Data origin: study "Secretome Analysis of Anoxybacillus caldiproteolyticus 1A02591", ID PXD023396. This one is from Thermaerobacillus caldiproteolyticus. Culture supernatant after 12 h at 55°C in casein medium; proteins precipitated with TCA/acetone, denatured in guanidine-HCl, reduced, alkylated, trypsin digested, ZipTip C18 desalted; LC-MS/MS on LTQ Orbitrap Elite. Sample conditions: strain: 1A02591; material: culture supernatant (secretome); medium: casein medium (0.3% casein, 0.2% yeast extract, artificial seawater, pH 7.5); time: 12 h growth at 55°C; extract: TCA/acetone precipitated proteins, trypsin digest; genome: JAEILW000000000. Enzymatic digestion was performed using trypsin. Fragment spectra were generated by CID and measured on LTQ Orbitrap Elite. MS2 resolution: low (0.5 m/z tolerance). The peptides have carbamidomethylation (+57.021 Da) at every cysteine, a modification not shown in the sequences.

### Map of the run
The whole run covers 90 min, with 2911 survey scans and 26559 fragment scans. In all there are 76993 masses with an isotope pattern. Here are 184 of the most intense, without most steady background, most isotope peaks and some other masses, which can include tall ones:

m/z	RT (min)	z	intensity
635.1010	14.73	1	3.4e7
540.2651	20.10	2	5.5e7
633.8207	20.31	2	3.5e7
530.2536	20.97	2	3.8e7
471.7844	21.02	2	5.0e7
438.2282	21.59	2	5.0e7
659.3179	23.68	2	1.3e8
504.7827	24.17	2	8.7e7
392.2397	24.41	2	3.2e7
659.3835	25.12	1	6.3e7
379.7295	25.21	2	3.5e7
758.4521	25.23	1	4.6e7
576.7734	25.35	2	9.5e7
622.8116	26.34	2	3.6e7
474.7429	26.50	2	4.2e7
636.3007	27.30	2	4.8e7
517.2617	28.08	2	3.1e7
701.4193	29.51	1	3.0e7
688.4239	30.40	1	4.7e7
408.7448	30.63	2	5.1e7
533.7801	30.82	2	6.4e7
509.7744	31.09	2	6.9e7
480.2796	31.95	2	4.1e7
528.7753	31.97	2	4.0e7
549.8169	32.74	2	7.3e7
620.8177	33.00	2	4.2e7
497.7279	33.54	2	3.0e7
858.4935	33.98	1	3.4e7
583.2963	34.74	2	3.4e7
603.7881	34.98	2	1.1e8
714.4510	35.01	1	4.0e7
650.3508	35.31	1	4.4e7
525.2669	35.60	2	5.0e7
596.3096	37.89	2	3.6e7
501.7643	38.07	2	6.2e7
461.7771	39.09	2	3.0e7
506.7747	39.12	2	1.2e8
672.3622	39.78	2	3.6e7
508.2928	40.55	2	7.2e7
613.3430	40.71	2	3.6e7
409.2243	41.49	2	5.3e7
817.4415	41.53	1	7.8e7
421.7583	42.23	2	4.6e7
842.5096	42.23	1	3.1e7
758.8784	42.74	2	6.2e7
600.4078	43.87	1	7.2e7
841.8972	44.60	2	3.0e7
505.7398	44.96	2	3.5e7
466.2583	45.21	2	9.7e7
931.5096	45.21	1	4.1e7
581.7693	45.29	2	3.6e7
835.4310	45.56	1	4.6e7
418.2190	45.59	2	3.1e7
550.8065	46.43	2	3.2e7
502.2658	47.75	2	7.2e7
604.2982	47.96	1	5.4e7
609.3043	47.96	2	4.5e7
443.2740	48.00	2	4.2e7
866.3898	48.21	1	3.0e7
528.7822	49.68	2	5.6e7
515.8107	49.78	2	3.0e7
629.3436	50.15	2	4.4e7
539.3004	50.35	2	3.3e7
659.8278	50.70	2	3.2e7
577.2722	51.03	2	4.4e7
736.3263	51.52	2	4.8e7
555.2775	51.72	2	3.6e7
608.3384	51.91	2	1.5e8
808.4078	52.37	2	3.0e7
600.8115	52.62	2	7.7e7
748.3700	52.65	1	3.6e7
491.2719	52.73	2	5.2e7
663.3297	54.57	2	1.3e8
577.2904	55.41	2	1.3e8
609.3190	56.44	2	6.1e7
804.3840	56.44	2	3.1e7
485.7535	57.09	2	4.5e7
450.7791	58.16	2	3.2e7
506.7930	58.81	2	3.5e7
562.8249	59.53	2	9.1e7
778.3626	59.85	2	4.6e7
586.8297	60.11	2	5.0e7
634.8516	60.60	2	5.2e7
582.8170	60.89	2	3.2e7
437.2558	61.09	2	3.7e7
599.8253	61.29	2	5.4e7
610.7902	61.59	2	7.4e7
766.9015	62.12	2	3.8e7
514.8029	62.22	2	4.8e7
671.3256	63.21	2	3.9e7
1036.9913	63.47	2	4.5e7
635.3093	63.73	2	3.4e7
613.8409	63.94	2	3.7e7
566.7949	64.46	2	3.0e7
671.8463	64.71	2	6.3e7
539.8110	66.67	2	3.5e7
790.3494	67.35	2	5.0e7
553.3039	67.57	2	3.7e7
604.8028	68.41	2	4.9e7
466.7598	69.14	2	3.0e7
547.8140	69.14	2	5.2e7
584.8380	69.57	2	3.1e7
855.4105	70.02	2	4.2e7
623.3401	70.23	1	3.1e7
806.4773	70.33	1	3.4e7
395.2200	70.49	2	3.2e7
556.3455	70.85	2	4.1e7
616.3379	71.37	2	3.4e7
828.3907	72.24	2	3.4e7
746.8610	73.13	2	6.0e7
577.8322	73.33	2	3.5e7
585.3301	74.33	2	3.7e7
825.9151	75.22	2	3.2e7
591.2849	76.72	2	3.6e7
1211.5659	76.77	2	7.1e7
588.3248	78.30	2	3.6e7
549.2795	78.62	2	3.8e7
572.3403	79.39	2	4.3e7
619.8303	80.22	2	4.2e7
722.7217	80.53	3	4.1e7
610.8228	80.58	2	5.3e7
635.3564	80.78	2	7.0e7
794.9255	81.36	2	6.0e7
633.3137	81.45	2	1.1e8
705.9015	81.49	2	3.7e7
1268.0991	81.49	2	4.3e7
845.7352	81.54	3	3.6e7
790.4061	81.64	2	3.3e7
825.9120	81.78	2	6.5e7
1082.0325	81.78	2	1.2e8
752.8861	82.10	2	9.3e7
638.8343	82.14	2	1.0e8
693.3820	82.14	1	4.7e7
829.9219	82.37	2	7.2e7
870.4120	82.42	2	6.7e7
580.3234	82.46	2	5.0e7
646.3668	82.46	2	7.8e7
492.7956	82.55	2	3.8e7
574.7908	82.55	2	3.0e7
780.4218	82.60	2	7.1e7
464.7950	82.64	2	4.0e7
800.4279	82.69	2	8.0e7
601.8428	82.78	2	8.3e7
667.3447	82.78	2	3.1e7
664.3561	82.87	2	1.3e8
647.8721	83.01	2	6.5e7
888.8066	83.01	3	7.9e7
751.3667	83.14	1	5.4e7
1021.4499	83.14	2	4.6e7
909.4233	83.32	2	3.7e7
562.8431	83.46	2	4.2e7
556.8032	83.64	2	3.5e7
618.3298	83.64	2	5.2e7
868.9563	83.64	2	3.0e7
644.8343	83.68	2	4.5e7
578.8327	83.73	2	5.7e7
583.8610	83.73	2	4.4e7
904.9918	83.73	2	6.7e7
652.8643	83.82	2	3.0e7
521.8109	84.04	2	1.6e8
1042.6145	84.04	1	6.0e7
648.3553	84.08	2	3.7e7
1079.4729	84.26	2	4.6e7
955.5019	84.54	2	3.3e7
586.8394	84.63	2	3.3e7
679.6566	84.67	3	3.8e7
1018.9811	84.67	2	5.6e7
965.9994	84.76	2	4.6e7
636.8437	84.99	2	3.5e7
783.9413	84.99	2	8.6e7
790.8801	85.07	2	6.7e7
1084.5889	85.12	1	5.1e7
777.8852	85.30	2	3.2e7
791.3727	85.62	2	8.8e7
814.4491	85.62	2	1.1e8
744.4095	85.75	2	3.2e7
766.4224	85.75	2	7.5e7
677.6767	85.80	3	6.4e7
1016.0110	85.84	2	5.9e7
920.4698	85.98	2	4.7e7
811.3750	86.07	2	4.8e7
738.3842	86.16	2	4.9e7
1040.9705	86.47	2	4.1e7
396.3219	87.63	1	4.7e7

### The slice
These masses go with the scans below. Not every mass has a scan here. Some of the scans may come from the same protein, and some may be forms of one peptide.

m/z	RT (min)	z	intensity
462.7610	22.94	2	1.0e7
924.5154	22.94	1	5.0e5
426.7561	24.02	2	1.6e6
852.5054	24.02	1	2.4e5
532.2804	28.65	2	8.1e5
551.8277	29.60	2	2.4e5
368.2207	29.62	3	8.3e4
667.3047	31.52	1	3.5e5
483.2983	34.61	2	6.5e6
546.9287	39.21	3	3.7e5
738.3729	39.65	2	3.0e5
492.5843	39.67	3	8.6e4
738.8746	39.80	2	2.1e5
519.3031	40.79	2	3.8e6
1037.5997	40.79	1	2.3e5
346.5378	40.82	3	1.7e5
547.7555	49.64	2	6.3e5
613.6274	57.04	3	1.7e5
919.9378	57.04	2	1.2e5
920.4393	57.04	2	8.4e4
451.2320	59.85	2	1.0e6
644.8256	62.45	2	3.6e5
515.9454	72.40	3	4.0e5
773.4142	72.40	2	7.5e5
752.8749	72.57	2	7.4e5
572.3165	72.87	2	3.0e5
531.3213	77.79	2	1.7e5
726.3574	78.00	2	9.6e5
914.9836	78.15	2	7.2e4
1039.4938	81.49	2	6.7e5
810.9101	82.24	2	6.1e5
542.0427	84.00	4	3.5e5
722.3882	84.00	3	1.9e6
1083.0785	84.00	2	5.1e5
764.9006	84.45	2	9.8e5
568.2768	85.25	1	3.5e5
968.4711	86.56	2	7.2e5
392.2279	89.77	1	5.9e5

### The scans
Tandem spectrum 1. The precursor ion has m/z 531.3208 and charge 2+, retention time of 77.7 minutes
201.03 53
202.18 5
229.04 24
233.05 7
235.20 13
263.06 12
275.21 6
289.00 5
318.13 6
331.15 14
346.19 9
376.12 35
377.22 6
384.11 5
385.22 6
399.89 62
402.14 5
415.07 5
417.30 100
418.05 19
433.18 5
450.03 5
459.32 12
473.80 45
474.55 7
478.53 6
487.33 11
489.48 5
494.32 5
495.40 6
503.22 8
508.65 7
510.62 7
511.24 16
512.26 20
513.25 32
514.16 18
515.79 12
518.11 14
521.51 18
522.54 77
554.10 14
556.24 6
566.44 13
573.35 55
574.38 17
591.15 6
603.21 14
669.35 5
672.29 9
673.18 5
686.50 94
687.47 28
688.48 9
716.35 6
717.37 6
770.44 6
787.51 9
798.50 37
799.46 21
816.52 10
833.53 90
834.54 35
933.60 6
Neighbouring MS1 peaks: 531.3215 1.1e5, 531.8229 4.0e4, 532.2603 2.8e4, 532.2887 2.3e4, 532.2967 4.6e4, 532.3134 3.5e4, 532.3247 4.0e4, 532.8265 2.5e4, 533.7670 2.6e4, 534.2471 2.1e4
First choice: DLFINLAKK
Confidence: 99%
From: Putative amidohydrolase (HNR31_001649, A0A7V9Z6C6, Thermaerobacillus caldiproteolyticus)
What each peak is:
  201.03 a2
  229.04 b2
  275.21 y2
  346.19 y3
  376.12 b3
  377.22 b3 iso1
  417.30 y7++
  459.32 y4
  473.80 y8++
  522.54 prec-H2O++
  556.24 y5-NH3
  573.35 y5
  574.38 y5 iso1
  603.21 b5
  669.35 y6-NH3
  686.50 y6
  687.47 y6 iso1
  716.35 b6
  770.44 b7-NH3
  787.51 b7
  816.52 y7-NH3
  833.53 y7
  834.54 y7 iso1

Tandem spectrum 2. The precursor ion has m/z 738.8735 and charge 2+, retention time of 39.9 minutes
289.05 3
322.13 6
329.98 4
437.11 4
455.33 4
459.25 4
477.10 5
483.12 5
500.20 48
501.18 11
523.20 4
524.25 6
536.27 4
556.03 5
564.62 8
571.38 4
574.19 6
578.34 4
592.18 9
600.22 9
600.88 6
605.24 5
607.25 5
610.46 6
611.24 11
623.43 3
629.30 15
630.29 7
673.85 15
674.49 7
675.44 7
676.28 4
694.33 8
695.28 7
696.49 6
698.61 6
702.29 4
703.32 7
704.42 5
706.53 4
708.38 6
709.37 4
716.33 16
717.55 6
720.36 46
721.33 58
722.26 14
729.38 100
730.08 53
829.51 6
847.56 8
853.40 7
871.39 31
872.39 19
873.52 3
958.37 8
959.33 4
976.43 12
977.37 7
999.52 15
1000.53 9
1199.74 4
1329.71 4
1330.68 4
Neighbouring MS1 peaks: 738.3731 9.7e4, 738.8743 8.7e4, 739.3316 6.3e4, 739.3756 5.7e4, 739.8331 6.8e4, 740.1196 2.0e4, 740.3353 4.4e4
First choice: EFAEKEIEPNAAK via the M+1 peak
Confidence: 99%
From: Acyl-CoA dehydrogenase (HNR31_002156, A0A7V9Z7H1, Thermaerobacillus caldiproteolyticus)
What each peak is:
  289.05 y3
  459.25 b4-H2O
  477.10 b4
  500.20 y5
  501.18 y5 iso1
  600.22 y11++
  605.24 b5
  611.24 y6-H2O
  629.30 y6
  630.29 y6 iso1
  673.85 y12++
  716.33 b6-H2O
  729.38 prec-H2O++
  829.51 b7-H2O
  847.56 b7
  853.40 y8-H2O
  871.39 y8
  872.39 y8 iso1
  958.37 b8-H2O
  976.43 b8
  977.37 b8 iso1
  999.52 y9
  1000.53 y9 iso1
  1199.74 y11

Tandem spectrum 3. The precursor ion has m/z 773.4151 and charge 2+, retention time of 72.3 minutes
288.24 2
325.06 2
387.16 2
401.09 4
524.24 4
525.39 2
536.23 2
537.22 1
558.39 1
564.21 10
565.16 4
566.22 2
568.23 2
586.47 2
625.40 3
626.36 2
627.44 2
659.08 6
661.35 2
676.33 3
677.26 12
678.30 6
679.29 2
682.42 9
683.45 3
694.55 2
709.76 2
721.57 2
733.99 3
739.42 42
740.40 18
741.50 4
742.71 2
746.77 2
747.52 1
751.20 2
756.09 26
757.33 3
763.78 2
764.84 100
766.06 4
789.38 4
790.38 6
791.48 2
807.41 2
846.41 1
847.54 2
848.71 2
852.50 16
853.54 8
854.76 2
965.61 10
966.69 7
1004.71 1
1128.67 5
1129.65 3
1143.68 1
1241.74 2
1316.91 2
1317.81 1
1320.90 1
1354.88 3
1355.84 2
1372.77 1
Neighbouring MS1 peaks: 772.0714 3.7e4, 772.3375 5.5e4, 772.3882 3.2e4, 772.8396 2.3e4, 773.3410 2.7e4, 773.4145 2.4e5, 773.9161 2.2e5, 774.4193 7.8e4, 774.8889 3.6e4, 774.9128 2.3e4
First choice: QTGMYLIGGTHVIR
Confidence: 99%
From: a variant or close relative of Putative amidohydrolase (HNR31_001649, A0A7V9Z6C6, Thermaerobacillus caldiproteolyticus)
What each peak is:
  288.24 y2
  401.09 b4-NH3
  524.24 y4
  525.39 y4 iso1
  564.21 b5-NH3
  565.16 b5-NH3 iso1
  625.40 y5
  659.08 y12++
  676.33 b6-H2O
  677.26 b6-NH3
  678.30 b6-NH3 iso1
  682.42 y6
  683.45 y6 iso1
  739.42 y7
  740.40 y7 iso1
  764.84 prec-H2O++
  789.38 b7-H2O
  790.38 b7-NH3
  791.48 b7-NH3 iso1
  807.41 b7
  847.54 b8-NH3
  848.71 b8-NH3 iso1
  852.50 y8
  853.54 y8 iso1
  965.61 y9
  966.69 y9 iso1
  1128.67 y10
  1129.65 y10 iso1

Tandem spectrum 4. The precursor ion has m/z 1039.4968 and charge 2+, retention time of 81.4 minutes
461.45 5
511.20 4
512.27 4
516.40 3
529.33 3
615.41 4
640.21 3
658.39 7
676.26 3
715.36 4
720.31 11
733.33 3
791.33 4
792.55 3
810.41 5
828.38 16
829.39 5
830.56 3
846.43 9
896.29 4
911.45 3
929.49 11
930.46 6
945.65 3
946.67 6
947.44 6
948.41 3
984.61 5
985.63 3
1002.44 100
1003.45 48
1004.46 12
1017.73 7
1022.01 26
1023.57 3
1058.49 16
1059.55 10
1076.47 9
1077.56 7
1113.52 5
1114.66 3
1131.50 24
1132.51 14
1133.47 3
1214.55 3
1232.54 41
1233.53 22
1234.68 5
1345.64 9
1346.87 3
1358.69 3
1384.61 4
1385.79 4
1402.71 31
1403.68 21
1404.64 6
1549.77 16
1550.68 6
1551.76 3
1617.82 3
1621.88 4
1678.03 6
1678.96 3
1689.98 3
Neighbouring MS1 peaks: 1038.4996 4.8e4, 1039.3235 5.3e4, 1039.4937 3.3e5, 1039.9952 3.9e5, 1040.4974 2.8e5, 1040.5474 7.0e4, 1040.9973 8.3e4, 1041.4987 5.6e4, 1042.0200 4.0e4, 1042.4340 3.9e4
First choice: GETLGAFGLTEPNAGSDAGGTR
Confidence: 99%
From: Acyl-CoA dehydrogenase (HNR31_002156, A0A7V9Z7H1, Thermaerobacillus caldiproteolyticus)
What each peak is:
  511.20 b6-H2O
  529.33 b6
  658.39 b7-H2O
  676.26 b7
  715.36 b8-H2O
  720.31 y8
  733.33 b8
  791.33 y9
  828.38 b9-H2O
  846.43 b9
  929.49 b10-H2O
  947.44 b10
  948.41 b10 iso1
  1002.44 y11
  1003.45 y11 iso1
  1058.49 b11-H2O
  1059.55 b11-H2O iso1
  1076.47 b11
  1077.56 b11 iso1
  1113.52 y12-H2O
  1114.66 y12-H2O iso1
  1131.50 y12
  1132.51 y12 iso1
  1214.55 y13-H2O
  1232.54 y13
  1233.53 y13 iso1
  1345.64 y14
  1358.69 b14
  1384.61 y15-H2O
  1385.79 y15-H2O iso1
  1402.71 y15
  1403.68 y15 iso1
  1549.77 y16
  1550.68 y16 iso1
  1617.82 b17

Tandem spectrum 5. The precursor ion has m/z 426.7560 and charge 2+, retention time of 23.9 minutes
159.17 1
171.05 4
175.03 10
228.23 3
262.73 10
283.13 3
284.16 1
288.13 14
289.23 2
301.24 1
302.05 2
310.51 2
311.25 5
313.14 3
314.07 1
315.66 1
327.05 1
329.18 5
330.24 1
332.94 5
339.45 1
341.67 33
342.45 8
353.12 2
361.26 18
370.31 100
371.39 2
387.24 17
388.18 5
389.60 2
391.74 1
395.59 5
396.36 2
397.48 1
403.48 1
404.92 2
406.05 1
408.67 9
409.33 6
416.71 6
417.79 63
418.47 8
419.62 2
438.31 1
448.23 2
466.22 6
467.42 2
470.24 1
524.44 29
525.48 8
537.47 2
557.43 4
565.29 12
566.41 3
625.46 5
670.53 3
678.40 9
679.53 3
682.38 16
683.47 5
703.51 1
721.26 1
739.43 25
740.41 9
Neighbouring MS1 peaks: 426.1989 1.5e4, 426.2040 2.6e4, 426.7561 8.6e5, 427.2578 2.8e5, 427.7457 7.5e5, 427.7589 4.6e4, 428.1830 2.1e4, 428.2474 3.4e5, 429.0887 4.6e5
Against scan 3, the neutral mass is about 693.32 Da lighter. Recurring here: scan 3's y2, y4, y5, y6 and y7.
First choice: IGGTHVIR
Confidence: 99%
From: Putative amidohydrolase (HNR31_001649, A0A7V9Z6C6, Thermaerobacillus caldiproteolyticus)
What each peak is:
  171.05 b2
  175.03 y1
  228.23 b3
  262.73 y4++
  288.13 y2
  311.25 b4-H2O
  313.14 y5++
  329.18 b4
  341.67 y6++
  361.26 y7-H2O++
  370.31 y7++
  387.24 y3
  388.18 y3 iso1
  417.79 prec-H2O++
  448.23 b5-H2O
  466.22 b5
  467.42 b5 iso1
  524.44 y4
  525.48 y4 iso1
  565.29 b6
  566.41 b6 iso1
  625.46 y5
  678.40 b7
  679.53 b7 iso1
  682.38 y6
  683.47 y6 iso1
  739.43 y7
  740.41 y7 iso1

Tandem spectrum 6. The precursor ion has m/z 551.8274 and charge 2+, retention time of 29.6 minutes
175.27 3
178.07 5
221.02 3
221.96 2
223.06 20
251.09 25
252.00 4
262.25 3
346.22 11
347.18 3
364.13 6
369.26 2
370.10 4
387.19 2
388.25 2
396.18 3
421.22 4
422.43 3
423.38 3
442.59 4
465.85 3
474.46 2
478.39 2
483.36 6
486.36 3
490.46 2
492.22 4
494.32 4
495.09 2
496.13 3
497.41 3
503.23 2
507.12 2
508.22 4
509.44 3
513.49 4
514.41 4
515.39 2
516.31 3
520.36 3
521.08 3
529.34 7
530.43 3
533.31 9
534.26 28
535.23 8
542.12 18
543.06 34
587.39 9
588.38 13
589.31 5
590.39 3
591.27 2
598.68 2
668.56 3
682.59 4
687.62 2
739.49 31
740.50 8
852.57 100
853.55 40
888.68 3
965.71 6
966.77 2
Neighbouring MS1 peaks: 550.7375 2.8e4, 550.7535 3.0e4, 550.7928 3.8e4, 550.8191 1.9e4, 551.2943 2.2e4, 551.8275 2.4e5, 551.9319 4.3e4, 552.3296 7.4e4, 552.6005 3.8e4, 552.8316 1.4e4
Relative to scan 5, this peptide measures about 250.14 Da heavier. Recurring here: that scan's y1, y3, y6 and y7. Moved by the same mass: that scan's b2 to 421.22 (b4 here), b3 to 478.39 (b5 here).
First choice: HIIGGTHVIR
Confidence: 99%
From: Putative amidohydrolase (HNR31_001649, A0A7V9Z6C6, Thermaerobacillus caldiproteolyticus)
What each peak is:
  175.27 y1
  223.06 a2
  251.09 b2
  346.22 b3-H2O
  387.19 y3
  421.22 b4
  478.39 b5
  543.06 prec-H2O++
  682.59 y6
  739.49 y7
  740.50 y7 iso1
  852.57 y8
  853.55 y8 iso1
  965.71 y9
  966.77 y9 iso1

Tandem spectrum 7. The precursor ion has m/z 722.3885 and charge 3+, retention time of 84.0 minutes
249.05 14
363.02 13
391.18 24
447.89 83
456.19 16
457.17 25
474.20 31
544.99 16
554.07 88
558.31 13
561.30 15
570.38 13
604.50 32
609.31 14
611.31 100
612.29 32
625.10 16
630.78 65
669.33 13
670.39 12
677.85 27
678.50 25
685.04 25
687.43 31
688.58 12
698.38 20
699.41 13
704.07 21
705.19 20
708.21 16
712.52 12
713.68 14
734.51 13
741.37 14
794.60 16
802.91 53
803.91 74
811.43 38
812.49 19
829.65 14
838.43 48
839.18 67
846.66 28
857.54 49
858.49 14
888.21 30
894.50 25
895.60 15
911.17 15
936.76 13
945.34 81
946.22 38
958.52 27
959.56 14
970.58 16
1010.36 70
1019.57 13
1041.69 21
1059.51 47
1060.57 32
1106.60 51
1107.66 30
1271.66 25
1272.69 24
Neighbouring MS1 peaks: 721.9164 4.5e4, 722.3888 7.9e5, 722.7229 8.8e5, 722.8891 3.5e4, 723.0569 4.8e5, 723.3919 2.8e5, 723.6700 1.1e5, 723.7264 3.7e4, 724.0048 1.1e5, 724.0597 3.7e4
First choice: LYNVAHLFTPDGLIHQQAK
Confidence: 99%
From: a variant or close relative of Putative amidohydrolase (HNR31_001649, A0A7V9Z6C6, Thermaerobacillus caldiproteolyticus)
What each peak is:
  249.05 a2
  391.18 b3
  447.89 y8++
  474.20 y4
  554.07 y10++
  561.30 b5
  604.50 y11++
  611.31 y5
  612.29 y5 iso1
  677.85 y12++
  698.38 b6
  712.52 b13-H2O++
  734.51 y13++
  802.91 y14++
  811.43 b7
  812.49 b7 iso1
  838.43 y15++
  846.66 b15++
  888.21 y16++
  894.50 y8
  895.60 y8 iso1
  945.34 y17++
  958.52 b8
  959.56 b8 iso1
  1010.36 b18++
  1059.51 b9
  1060.57 b9 iso1
  1106.60 y10
  1107.66 y10 iso1
  1271.66 b11
  1272.69 b11 iso1

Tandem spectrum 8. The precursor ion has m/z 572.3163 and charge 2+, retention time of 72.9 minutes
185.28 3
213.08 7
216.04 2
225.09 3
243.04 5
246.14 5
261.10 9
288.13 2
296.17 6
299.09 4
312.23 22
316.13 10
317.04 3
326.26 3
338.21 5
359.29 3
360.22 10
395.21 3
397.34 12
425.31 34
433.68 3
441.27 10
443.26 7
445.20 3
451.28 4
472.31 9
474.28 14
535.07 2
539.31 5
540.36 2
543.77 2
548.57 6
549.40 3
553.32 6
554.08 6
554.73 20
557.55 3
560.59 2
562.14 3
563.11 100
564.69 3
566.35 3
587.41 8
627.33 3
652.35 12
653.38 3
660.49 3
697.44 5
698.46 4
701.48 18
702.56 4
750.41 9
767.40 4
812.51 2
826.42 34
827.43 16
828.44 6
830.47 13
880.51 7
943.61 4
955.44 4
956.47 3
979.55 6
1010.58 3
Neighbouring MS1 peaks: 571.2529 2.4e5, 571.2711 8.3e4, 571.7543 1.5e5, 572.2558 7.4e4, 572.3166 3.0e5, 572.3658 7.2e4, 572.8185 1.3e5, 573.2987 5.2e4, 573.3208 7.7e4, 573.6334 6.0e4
First choice: EALENIDIVK
Confidence: 99%
From: protein-N(pi)-phosphohistidine--sucrose phosphotransferase (HNR31_002611, A0A7V9Z841, Thermaerobacillus caldiproteolyticus)
What each peak is:
  246.14 y2
  296.17 b3-H2O
  359.29 y3
  425.31 b4-H2O
  443.26 b4
  472.31 y8++
  474.28 y4
  539.31 b5-H2O
  563.11 prec-H2O++
  587.41 y5
  652.35 b6-H2O
  701.48 y6
  702.56 y6 iso1
  767.40 b7-H2O
  812.51 y7-H2O
  830.47 y7
  880.51 b8-H2O
  943.61 y8
  979.55 b9-H2O

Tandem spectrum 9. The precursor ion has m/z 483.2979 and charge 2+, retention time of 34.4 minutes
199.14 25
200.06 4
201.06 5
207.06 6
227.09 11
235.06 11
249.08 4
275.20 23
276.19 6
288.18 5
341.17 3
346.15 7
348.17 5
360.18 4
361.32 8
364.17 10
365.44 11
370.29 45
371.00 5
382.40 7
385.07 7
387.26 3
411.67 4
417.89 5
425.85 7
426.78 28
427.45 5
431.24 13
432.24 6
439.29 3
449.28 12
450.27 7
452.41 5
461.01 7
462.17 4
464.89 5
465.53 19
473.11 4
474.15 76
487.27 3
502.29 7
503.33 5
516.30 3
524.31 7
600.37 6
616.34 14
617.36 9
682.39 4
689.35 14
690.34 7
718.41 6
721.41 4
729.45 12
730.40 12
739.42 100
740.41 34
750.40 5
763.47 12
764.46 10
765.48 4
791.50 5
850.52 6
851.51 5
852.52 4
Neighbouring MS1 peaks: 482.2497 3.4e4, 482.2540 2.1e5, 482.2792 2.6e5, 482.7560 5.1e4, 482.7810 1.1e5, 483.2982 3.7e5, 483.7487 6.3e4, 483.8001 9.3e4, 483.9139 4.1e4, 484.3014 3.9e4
First choice: IIGGTHVIR
Confidence: 50%
Could also be: LIGGTHVIR, 50%
From: Putative amidohydrolase (HNR31_001649, A0A7V9Z6C6, Thermaerobacillus caldiproteolyticus)
What each peak is (top candidate):
  199.14 a2
  227.09 b2
  288.18 y2
  341.17 b4
  370.29 y7++
  387.26 y3
  426.78 y8++
  474.15 prec-H2O++
  524.31 y4
  682.39 y6
  721.41 y7-H2O
  739.42 y7
  740.41 y7 iso1
  763.47 a8
  791.50 b8

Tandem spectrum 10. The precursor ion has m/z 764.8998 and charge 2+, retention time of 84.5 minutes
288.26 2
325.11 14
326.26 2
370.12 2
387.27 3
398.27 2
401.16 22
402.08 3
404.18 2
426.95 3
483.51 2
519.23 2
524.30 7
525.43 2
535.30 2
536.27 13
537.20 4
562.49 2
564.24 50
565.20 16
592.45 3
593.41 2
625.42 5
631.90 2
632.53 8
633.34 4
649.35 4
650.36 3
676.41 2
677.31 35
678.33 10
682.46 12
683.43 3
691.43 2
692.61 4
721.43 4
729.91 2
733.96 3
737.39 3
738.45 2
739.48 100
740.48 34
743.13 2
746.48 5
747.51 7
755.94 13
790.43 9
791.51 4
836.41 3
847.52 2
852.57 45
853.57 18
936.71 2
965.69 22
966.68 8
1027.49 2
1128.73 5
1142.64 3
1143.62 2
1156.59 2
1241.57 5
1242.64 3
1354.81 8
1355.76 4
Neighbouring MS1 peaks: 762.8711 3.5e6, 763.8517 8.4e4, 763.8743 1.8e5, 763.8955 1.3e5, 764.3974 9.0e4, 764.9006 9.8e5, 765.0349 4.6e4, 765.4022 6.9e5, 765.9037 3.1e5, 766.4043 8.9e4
Compared with scan 3, this peptide measures about 17.03 Da lighter. The peaks in common include that scan's y2, y4, y5, y6, y7, y8, y9 and y10. Shifted by that mass: scan 3's b7 to 790.43.
First choice: [Gln->pyro-Glu]-QTGMYLIGGTHVIR
Confidence: 99%
From: a variant or close relative of Putative amidohydrolase (HNR31_001649, A0A7V9Z6C6, Thermaerobacillus caldiproteolyticus)
What each peak is:
  288.26 y2
  387.27 y3
  401.16 b4
  402.08 b4 iso1
  426.95 y8++
  483.51 y9++
  524.30 y4
  525.43 y4 iso1
  536.27 a5
  564.24 b5
  565.20 b5 iso1
  625.42 y5
  649.35 a6
  677.31 b6
  678.33 b6 iso1
  682.46 y6
  683.43 y6 iso1
  721.43 y7-H2O
  739.48 y7
  740.48 y7 iso1
  755.94 prec-H2O++
  790.43 b7
  791.51 b7 iso1
  847.52 b8
  852.57 y8
  853.57 y8 iso1
  965.69 y9
  966.68 y9 iso1
  1128.73 y10
  1142.64 b11
  1143.62 b11 iso1
  1241.57 b12
  1354.81 b13
  1355.76 b13 iso1

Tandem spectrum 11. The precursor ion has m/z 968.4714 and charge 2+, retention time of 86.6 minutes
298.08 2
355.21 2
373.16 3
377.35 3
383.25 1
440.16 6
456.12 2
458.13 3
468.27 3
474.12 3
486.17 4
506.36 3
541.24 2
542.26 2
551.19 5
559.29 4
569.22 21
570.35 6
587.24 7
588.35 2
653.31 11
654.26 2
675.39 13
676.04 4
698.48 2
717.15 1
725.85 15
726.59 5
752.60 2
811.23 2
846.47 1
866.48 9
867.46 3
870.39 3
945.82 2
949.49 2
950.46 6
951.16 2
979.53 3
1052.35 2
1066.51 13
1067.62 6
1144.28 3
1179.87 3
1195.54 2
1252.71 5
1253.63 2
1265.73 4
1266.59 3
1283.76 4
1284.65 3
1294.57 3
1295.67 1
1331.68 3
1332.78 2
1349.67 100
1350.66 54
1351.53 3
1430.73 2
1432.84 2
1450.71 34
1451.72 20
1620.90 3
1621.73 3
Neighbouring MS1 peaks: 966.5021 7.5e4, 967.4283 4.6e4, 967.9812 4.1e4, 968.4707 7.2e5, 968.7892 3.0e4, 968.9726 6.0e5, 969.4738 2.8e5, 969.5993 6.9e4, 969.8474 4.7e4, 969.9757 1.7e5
First choice: EWGITPGESINVFETEK
Confidence: 99%
From: a variant or close relative of Putative amidohydrolase (HNR31_001649, A0A7V9Z6C6, Thermaerobacillus caldiproteolyticus)
What each peak is:
  298.08 b2-H2O
  355.21 b3-H2O
  373.16 b3
  377.35 y3
  458.13 a4
  468.27 b4-H2O
  486.17 b4
  506.36 y4
  559.29 a5
  569.22 b5-H2O
  570.35 b5-H2O iso1
  587.24 b5
  588.35 b5 iso1
  653.31 y5
  654.26 y5 iso1
  675.39 y12++
  725.85 y13++
  866.48 y7
  867.46 y7 iso1
  870.39 b8
  979.53 y8
  1066.51 y9
  1067.62 y9 iso1
  1195.54 y10
  1252.71 y11
  1253.63 y11 iso1
  1265.73 b12-H2O
  1283.76 b12
  1284.65 b12 iso1
  1331.68 y12-H2O
  1349.67 y12
  1350.66 y12 iso1
  1430.73 b13
  1450.71 y13
  1451.72 y13 iso1
  1620.90 y15
  1621.73 y15 iso1

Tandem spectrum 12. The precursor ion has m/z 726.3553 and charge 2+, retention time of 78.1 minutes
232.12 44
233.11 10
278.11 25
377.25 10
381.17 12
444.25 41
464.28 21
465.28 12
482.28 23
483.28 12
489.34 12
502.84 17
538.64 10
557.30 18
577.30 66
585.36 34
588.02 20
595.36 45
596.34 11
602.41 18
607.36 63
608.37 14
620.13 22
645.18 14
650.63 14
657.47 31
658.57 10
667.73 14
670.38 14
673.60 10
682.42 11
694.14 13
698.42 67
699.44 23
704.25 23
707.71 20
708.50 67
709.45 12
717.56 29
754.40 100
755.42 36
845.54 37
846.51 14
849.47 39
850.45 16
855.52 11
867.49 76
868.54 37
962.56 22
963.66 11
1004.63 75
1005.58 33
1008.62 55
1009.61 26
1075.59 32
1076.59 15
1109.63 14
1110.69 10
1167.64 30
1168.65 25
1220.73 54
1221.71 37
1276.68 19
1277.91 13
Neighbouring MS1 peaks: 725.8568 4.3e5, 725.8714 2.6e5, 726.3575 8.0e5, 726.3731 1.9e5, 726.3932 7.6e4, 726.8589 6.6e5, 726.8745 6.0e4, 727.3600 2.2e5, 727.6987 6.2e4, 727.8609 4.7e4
First choice: YNVAHLFYPDGR
Confidence: 99%
From: Putative amidohydrolase (HNR31_001649, A0A7V9Z6C6, Thermaerobacillus caldiproteolyticus)
What each peak is:
  232.12 y2
  278.11 b2
  377.25 b3
  444.25 y4
  502.84 y8++
  557.30 a5
  585.36 b5
  588.02 y10++
  607.36 y5
  608.37 y5 iso1
  645.18 y11++
  698.42 b6
  699.44 b6 iso1
  717.56 prec-H2O++
  754.40 y6
  755.42 y6 iso1
  845.54 b7
  846.51 b7 iso1
  867.49 y7
  868.54 y7 iso1
  1004.63 y8
  1005.58 y8 iso1
  1008.62 b8
  1009.61 b8 iso1
  1075.59 y9
  1076.59 y9 iso1
  1220.73 b10
  1221.71 b10 iso1

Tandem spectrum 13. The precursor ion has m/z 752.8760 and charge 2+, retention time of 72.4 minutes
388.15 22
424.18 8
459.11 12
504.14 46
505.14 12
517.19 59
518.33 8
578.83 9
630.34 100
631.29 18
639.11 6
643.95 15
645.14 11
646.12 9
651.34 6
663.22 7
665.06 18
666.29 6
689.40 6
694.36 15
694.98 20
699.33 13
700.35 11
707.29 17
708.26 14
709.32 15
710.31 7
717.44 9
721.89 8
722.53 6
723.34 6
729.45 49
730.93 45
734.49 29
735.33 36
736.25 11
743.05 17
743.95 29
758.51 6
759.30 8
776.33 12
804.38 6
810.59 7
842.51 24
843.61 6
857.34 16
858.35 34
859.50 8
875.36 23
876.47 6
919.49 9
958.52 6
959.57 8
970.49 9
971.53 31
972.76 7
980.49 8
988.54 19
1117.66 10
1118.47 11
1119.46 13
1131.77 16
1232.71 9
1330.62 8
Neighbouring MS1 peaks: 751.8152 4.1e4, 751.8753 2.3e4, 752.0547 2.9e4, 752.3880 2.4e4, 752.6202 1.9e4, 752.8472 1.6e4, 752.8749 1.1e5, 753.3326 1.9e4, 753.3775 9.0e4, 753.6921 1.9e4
First choice: ASNTCELVLENVR
Confidence: 99%
From: Acyl-CoA dehydrogenase (HNR31_002156, A0A7V9Z7H1, Thermaerobacillus caldiproteolyticus)
What each peak is:
  388.15 y3
  517.19 y4 or b5-NH3
  630.34 y5
  631.29 y5 iso1
  663.22 b6
  717.44 y12++
  729.45 y6
  743.95 prec-H2O++
  759.30 b7-NH3
  776.33 b7
  842.51 y7
  843.61 y7 iso1
  857.34 b8-H2O
  858.35 b8-NH3
  859.50 b8-NH3 iso1
  875.36 b8
  876.47 b8 iso1
  970.49 b9-H2O
  971.53 y8
  988.54 b9
  1232.71 y10
  1330.62 b12

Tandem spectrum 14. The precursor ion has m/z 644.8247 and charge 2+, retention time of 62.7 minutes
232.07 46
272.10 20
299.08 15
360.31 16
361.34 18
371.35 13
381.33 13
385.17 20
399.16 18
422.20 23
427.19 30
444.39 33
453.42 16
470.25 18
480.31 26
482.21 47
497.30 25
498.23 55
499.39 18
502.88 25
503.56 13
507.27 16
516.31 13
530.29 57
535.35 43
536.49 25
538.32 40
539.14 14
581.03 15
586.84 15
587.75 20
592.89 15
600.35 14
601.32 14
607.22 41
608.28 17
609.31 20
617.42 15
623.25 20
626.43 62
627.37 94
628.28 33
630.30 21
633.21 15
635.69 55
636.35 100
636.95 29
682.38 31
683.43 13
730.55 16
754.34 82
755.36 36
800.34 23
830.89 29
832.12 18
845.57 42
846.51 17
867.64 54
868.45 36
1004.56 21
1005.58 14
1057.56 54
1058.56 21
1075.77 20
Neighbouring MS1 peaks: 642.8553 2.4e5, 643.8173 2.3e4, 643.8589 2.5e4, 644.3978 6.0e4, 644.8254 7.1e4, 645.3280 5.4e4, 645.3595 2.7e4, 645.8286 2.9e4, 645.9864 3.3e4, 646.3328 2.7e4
Against scan 12, this peptide measures about 163.06 Da lighter. The peaks in common include that scan's y2, y4, y5, y6, y7, y8, y8++ and y9. Moved by the same mass: scan 12's b5 to 422.20 (b4 here), b6 to 535.35 (b5 here), b7 to 682.38 (b6 here), b8 to 845.57 (b7 here), b10 to 1057.56 (b9 here).
First choice: NVAHLFYPDGR
Confidence: 99%
From: Putative amidohydrolase (HNR31_001649, A0A7V9Z6C6, Thermaerobacillus caldiproteolyticus)
What each peak is:
  232.07 y2
  422.20 b4
  427.19 y4-NH3
  444.39 y4
  502.88 y8++
  535.35 b5
  538.32 y9++
  607.22 y5
  608.28 y5 iso1
  635.69 prec-H2O++
  682.38 b6
  683.43 b6 iso1
  754.34 y6
  755.36 y6 iso1
  845.57 b7
  846.51 b7 iso1
  867.64 y7
  868.45 y7 iso1
  1004.56 y8
  1005.58 y8 iso1
  1057.56 b9
  1058.56 b9 iso1
  1075.77 y9

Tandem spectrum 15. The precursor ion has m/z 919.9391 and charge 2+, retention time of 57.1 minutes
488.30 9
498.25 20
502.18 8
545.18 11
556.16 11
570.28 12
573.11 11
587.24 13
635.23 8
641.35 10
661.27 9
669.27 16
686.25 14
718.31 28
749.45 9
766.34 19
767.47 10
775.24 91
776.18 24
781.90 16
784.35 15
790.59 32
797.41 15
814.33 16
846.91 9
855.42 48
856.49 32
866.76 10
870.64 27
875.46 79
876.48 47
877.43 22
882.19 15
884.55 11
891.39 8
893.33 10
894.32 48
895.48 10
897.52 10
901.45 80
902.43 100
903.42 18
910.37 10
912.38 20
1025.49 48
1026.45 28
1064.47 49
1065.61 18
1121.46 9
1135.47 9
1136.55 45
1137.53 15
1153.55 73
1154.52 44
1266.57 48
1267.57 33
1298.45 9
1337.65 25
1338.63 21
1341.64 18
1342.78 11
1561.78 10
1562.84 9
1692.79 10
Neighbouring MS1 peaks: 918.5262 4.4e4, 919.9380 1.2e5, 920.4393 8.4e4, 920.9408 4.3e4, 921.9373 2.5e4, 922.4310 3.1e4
First choice: VCNQAIQIHGGYGYMK
Confidence: 99%
From: Acyl-CoA dehydrogenase (HNR31_002156, A0A7V9Z7H1, Thermaerobacillus caldiproteolyticus)
What each peak is:
  498.25 y4
  502.18 b4
  545.18 a5
  556.16 b5-NH3
  573.11 b5
  661.27 y5
  669.27 b6-NH3
  686.25 b6
  718.31 y6
  775.24 y7
  776.18 y7 iso1
  790.59 y14++
  797.41 b7-NH3
  814.33 b7
  846.91 b15++
  870.64 y15++
  912.38 y8
  1025.49 y9
  1026.45 y9 iso1
  1064.47 b9
  1065.61 b9 iso1
  1121.46 b10
  1135.47 y10-H2O
  1136.55 y10-NH3
  1137.53 y10-NH3 iso1
  1153.55 y10
  1154.52 y10 iso1
  1266.57 y11
  1267.57 y11 iso1
  1337.65 y12
  1338.63 y12 iso1
  1341.64 b12
  1342.78 b12 iso1
  1561.78 b14
  1562.84 b14 iso1
  1692.79 b15

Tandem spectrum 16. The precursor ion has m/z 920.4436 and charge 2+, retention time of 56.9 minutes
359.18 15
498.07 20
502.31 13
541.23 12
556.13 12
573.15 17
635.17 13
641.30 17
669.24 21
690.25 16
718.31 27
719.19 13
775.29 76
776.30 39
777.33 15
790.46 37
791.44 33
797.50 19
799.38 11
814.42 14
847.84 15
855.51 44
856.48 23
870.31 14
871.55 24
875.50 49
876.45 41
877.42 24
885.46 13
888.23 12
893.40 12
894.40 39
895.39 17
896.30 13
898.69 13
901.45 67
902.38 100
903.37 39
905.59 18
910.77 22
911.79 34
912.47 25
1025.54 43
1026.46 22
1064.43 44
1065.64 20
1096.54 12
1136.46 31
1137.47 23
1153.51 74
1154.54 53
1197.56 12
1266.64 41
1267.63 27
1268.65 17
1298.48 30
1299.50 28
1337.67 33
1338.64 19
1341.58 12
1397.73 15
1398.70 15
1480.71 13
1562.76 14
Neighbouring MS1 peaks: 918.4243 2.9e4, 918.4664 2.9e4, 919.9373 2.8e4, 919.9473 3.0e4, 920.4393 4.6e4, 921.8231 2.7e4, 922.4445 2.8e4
First choice: VCNQAIQIHGGYGYMK via the M+1 peak
Confidence: 99%
From: Acyl-CoA dehydrogenase (HNR31_002156, A0A7V9Z7H1, Thermaerobacillus caldiproteolyticus)
What each peak is:
  502.31 b4
  556.13 b5-NH3
  573.15 b5
  669.24 b6-NH3 or y12++
  718.31 y6
  719.19 y6 iso1
  775.29 y7
  776.30 y7 iso1
  790.46 y14++
  797.50 b7-NH3
  814.42 b7
  870.31 y15++
  910.77 prec-H2O++
  912.47 y8
  1025.54 y9
  1026.46 y9 iso1
  1064.43 b9
  1153.51 y10
  1154.54 y10 iso1
  1266.64 y11
  1267.63 y11 iso1
  1337.67 y12
  1338.64 y12 iso1
  1341.58 b12
  1398.70 b13
  1562.76 y14-NH3

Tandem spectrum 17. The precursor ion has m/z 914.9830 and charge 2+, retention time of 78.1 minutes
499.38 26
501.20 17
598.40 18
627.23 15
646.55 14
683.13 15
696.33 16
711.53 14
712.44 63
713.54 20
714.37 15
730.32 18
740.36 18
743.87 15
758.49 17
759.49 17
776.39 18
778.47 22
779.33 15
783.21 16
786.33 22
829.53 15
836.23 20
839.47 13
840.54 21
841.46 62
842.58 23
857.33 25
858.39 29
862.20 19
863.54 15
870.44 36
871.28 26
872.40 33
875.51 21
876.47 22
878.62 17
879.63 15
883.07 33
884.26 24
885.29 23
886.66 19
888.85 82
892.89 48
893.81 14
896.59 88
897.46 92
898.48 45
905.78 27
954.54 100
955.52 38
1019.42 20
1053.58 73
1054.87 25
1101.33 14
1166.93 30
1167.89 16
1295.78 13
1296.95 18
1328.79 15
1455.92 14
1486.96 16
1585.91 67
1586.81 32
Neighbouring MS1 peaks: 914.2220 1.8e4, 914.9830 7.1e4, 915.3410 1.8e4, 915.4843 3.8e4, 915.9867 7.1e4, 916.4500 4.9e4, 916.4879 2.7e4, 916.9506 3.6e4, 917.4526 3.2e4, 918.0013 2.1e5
Compared with scan 13, this peptide measures about 324.21 Da heavier. The peaks in common include scan 13's b7 and b8. Moved by the same mass: that scan's y3 to 712.44 (y6 here), y5 to 954.54 (y8 here), y6 to 1053.58 (y9 here), y7 to 1166.93 (y10 here), y8 to 1295.78 (y11 here).
First choice: ASNTCELVLENVRVPK
Confidence: 99%
From: Acyl-CoA dehydrogenase (HNR31_002156, A0A7V9Z7H1, Thermaerobacillus caldiproteolyticus)
What each peak is:
  499.38 y4
  598.40 y5
  712.44 y6
  713.54 y6 iso1
  776.39 b7
  836.23 y14++
  841.46 y7
  842.58 y7 iso1
  857.33 b8-H2O
  858.39 b8-NH3
  875.51 b8
  905.78 prec-H2O++
  954.54 y8
  955.52 y8 iso1
  1053.58 y9
  1166.93 y10
  1167.89 y10 iso1
  1295.78 y11
  1455.92 y12
  1585.91 b14
  1586.81 b14 iso1

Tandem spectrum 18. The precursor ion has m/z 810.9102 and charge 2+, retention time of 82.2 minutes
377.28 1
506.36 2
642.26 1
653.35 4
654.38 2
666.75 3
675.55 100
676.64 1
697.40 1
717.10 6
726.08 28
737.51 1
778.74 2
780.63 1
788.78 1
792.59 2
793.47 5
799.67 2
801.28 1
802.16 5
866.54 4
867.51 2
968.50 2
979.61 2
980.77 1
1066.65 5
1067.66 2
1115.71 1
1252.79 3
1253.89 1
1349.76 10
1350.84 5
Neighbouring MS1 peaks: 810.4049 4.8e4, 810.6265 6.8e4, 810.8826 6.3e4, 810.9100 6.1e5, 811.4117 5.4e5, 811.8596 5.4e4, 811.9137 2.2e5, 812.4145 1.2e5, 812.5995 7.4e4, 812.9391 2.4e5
Against scan 11, the neutral mass is about 315.12 Da lighter. The peaks in common include that scan's y4, y5, y7, y9, y11, y12, y12++ and y13++. Moved by the same mass: scan 11's b12 to 968.50 (b10 here), b13 to 1115.71 (b11 here).
First choice: GITPGESINVFETEK
Confidence: 99%
From: a variant or close relative of Putative amidohydrolase (HNR31_001649, A0A7V9Z6C6, Thermaerobacillus caldiproteolyticus)
What each peak is:
  377.28 y3
  506.36 y4
  653.35 y5
  654.38 y5 iso1
  675.55 y12++
  717.10 y13-H2O++
  726.08 y13++
  737.51 b8-H2O
  802.16 prec-H2O++
  866.54 y7
  867.51 y7 iso1
  968.50 b10
  1066.65 y9
  1067.66 y9 iso1
  1115.71 b11
  1252.79 y11
  1253.89 y11 iso1
  1349.76 y12
  1350.84 y12 iso1

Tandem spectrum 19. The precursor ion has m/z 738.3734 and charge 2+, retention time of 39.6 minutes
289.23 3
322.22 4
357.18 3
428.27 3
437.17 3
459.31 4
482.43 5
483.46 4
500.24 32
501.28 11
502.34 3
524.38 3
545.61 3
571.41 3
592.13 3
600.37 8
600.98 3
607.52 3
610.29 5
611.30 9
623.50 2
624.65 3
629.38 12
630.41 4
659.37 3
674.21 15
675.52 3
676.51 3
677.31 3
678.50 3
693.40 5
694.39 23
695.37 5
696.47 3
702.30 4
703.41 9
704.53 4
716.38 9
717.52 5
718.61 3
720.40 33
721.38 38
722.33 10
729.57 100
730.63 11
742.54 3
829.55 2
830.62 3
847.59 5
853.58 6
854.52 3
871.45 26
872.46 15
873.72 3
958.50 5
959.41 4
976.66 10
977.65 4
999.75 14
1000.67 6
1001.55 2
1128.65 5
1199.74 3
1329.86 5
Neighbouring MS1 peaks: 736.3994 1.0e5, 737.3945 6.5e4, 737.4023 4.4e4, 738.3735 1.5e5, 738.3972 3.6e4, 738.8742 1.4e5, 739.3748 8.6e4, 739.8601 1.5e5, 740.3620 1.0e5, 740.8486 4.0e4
First choice: EFAEKEIEPNAAK
Confidence: 99%
From: Acyl-CoA dehydrogenase (HNR31_002156, A0A7V9Z7H1, Thermaerobacillus caldiproteolyticus)
What each peak is:
  289.23 y3
  459.31 b4-H2O
  482.43 y5-H2O
  500.24 y5
  501.28 y5 iso1
  600.37 y11++
  611.30 y6-H2O
  629.38 y6
  630.41 y6 iso1
  674.21 y12++
  716.38 b6-H2O
  717.52 b6-H2O iso1
  729.57 prec-H2O++
  742.54 y7
  829.55 b7-H2O
  847.59 b7
  853.58 y8-H2O
  871.45 y8
  872.46 y8 iso1
  958.50 b8-H2O
  976.66 b8
  977.65 b8 iso1
  999.75 y9
  1000.67 y9 iso1
  1128.65 y10
  1199.74 y11

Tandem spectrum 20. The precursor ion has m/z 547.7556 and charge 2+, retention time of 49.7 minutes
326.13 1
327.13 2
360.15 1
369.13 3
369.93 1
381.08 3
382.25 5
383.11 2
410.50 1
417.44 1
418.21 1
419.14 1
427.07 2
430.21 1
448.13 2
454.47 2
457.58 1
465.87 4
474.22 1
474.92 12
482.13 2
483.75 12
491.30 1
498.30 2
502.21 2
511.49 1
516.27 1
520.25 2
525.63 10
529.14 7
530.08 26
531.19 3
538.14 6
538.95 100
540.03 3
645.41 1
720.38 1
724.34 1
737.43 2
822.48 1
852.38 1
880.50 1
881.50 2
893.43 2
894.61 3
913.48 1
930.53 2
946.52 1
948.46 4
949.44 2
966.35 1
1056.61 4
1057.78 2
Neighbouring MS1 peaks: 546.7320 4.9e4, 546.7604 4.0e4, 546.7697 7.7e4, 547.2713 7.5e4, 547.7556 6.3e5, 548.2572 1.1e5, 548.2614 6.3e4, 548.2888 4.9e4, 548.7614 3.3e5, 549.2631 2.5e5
First choice: unassigned

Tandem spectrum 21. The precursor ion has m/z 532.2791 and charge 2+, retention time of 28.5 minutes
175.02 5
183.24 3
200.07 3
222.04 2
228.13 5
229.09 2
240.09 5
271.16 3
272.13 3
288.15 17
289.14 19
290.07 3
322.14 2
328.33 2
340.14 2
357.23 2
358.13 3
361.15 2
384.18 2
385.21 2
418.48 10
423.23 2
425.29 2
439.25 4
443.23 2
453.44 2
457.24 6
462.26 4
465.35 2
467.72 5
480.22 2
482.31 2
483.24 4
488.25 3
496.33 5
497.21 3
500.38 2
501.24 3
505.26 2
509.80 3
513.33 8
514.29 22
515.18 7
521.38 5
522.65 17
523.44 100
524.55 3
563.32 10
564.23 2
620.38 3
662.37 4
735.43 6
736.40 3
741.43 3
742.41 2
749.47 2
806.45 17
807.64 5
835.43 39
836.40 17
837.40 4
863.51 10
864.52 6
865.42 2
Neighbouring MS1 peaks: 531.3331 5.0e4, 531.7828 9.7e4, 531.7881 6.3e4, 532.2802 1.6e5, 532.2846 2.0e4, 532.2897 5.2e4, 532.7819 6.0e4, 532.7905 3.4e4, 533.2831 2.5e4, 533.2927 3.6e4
First choice: EKGSVTTWR
Confidence: 99%
From: a variant or close relative of Putative amidohydrolase (HNR31_001649, A0A7V9Z6C6, Thermaerobacillus caldiproteolyticus)
What each peak is:
  175.02 y1
  240.09 b2-H2O
  384.18 b4-H2O
  462.26 y3
  483.24 b5-H2O
  501.24 b5
  523.44 prec-H2O++
  563.32 y4
  564.23 y4 iso1
  662.37 y5
  749.47 y6
  806.45 y7
  807.64 y7 iso1

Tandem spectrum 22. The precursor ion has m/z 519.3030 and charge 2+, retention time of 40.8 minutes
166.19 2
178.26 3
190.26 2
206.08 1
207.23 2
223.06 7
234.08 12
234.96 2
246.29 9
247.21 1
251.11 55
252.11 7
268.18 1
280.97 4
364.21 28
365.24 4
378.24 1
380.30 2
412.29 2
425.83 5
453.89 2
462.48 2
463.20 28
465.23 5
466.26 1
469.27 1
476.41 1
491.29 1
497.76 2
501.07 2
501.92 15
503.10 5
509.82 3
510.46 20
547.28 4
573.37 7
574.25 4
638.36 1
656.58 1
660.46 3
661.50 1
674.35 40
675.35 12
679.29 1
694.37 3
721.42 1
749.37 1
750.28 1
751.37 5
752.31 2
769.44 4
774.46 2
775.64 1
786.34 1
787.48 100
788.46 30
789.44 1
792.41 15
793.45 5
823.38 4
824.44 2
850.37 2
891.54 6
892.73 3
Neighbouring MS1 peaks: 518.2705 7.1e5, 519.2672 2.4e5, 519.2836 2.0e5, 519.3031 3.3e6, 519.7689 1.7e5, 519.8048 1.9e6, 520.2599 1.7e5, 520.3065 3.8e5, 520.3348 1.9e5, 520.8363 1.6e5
First choice: LHITPTEVK
Confidence: 99%
From: Putative amidohydrolase (HNR31_001649, A0A7V9Z6C6, Thermaerobacillus caldiproteolyticus)
What each peak is:
  223.06 a2
  234.08 b2-NH3
  246.29 y2
  251.11 b2
  364.21 b3
  365.24 b3 iso1
  463.20 y8++
  465.23 b4
  466.26 b4 iso1
  510.46 prec-H2O++
  573.37 y5
  574.25 y5 iso1
  674.35 y6
  675.35 y6 iso1
  769.44 y7-H2O
  774.46 b7-H2O
  775.64 b7-H2O iso1
  787.48 y7
  788.46 y7 iso1
  792.41 b7
  793.45 b7 iso1
  891.54 b8
  892.73 b8 iso1

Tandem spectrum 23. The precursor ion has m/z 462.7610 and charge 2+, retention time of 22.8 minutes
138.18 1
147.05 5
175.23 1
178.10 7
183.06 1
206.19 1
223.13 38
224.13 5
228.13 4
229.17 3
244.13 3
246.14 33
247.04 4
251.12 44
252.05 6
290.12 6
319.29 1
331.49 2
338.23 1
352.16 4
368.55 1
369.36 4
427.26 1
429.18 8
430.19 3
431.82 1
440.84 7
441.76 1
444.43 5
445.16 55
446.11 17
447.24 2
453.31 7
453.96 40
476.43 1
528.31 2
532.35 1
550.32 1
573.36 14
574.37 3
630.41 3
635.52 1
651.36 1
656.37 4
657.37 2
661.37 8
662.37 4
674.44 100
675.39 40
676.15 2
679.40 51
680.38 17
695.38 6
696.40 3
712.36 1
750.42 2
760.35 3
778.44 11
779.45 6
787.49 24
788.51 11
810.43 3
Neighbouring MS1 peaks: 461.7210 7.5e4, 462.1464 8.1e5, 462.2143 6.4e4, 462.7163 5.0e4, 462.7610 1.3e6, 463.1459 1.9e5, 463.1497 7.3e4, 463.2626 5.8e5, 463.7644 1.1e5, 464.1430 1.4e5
Compared with scan 22, this peptide measures about 113.08 Da lighter. Shared peaks include scan 22's y2, y5, y6 and y7. Moved by the same mass: scan 22's b3 to 251.12 (b2 here), b4 to 352.16 (b3 here), b7 to 679.40 (b6 here), b8 to 778.44 (b7 here).
First choice: HITPTEVK
Confidence: 99%
From: Putative amidohydrolase (HNR31_001649, A0A7V9Z6C6, Thermaerobacillus caldiproteolyticus)
What each peak is:
  147.05 y1
  223.13 a2
  228.13 y2-H2O
  246.14 y2
  251.12 b2
  352.16 b3
  453.96 prec-H2O++
  550.32 b5
  573.36 y5
  574.37 y5 iso1
  656.37 y6-H2O
  661.37 b6-H2O
  662.37 b6-H2O iso1
  674.44 y6
  675.39 y6 iso1
  679.40 b6
  680.38 b6 iso1
  760.35 b7-H2O
  778.44 b7
  779.45 b7 iso1
  787.49 y7
  788.51 y7 iso1

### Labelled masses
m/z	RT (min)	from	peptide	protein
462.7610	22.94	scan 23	HITPTEVK	Putative amidohydrolase (A0A7V9Z6C6)
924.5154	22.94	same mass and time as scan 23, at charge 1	HITPTEVK	Putative amidohydrolase (A0A7V9Z6C6)
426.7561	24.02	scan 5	IGGTHVIR	Putative amidohydrolase (A0A7V9Z6C6)
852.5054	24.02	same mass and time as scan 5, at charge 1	IGGTHVIR	Putative amidohydrolase (A0A7V9Z6C6)
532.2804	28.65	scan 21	EKGSVTTWR	a variant or close relative of Putative amidohydrolase (A0A7V9Z6C6)
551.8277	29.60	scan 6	HIIGGTHVIR	Putative amidohydrolase (A0A7V9Z6C6)
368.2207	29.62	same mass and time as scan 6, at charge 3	HIIGGTHVIR	Putative amidohydrolase (A0A7V9Z6C6)
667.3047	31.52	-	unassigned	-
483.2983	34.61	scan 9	IIGGTHVIR (I or L uncertain)	Putative amidohydrolase (A0A7V9Z6C6)
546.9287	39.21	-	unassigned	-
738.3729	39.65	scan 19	EFAEKEIEPNAAK	Acyl-CoA dehydrogenase (A0A7V9Z7H1)
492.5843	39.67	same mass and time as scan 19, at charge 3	EFAEKEIEPNAAK	Acyl-CoA dehydrogenase (A0A7V9Z7H1)
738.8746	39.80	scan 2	EFAEKEIEPNAAK via the M+1 peak	Acyl-CoA dehydrogenase (A0A7V9Z7H1)
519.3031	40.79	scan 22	LHITPTEVK	Putative amidohydrolase (A0A7V9Z6C6)
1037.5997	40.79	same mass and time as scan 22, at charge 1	LHITPTEVK	Putative amidohydrolase (A0A7V9Z6C6)
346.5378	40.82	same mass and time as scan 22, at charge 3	LHITPTEVK	Putative amidohydrolase (A0A7V9Z6C6)
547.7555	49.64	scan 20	unassigned	-
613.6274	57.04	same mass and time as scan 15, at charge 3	VCNQAIQIHGGYGYMK	Acyl-CoA dehydrogenase (A0A7V9Z7H1)
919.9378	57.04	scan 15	VCNQAIQIHGGYGYMK	Acyl-CoA dehydrogenase (A0A7V9Z7H1)
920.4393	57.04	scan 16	VCNQAIQIHGGYGYMK via the M+1 peak	Acyl-CoA dehydrogenase (A0A7V9Z7H1)
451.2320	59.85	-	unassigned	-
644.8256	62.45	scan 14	NVAHLFYPDGR	Putative amidohydrolase (A0A7V9Z6C6)
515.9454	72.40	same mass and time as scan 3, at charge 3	QTGMYLIGGTHVIR	a variant or close relative of Putative amidohydrolase (A0A7V9Z6C6)
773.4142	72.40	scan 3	QTGMYLIGGTHVIR	a variant or close relative of Putative amidohydrolase (A0A7V9Z6C6)
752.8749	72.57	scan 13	ASNTCELVLENVR	Acyl-CoA dehydrogenase (A0A7V9Z7H1)
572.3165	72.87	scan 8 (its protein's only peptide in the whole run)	EALENIDIVK	protein-N(pi)-phosphohistidine--sucrose phosphotransferase (A0A7V9Z841) (rests on one peptide)
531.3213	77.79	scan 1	DLFINLAKK	Putative amidohydrolase (A0A7V9Z6C6)
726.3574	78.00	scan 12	YNVAHLFYPDGR	Putative amidohydrolase (A0A7V9Z6C6)
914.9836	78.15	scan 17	ASNTCELVLENVRVPK	Acyl-CoA dehydrogenase (A0A7V9Z7H1)
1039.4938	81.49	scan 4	GETLGAFGLTEPNAGSDAGGTR	Acyl-CoA dehydrogenase (A0A7V9Z7H1)
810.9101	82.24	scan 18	GITPGESINVFETEK	a variant or close relative of Putative amidohydrolase (A0A7V9Z6C6)
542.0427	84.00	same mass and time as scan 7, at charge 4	LYNVAHLFTPDGLIHQQAK	a variant or close relative of Putative amidohydrolase (A0A7V9Z6C6)
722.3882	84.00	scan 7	LYNVAHLFTPDGLIHQQAK	a variant or close relative of Putative amidohydrolase (A0A7V9Z6C6)
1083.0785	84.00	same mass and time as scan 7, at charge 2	LYNVAHLFTPDGLIHQQAK	a variant or close relative of Putative amidohydrolase (A0A7V9Z6C6)
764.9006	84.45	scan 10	[Gln->pyro-Glu]-QTGMYLIGGTHVIR	a variant or close relative of Putative amidohydrolase (A0A7V9Z6C6)
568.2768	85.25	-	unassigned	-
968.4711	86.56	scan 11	EWGITPGESINVFETEK	a variant or close relative of Putative amidohydrolase (A0A7V9Z6C6)
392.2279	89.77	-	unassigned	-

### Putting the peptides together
- Scans 1, 3, 5, 6, 7, 9, 10, 11, 12, 14, 18, 21, 22 and 23: 13 peptides of Putative amidohydrolase (HNR31_001649, A0A7V9Z6C6, Thermaerobacillus caldiproteolyticus) or of its close relatives.
- Scans 2, 4, 13, 15, 16, 17 and 19: 5 peptides of Acyl-CoA dehydrogenase (HNR31_002156, A0A7V9Z7H1, Thermaerobacillus caldiproteolyticus). These scans cover residues 18-30, 117-138, 207-222 and 331-346 of its 380 residues.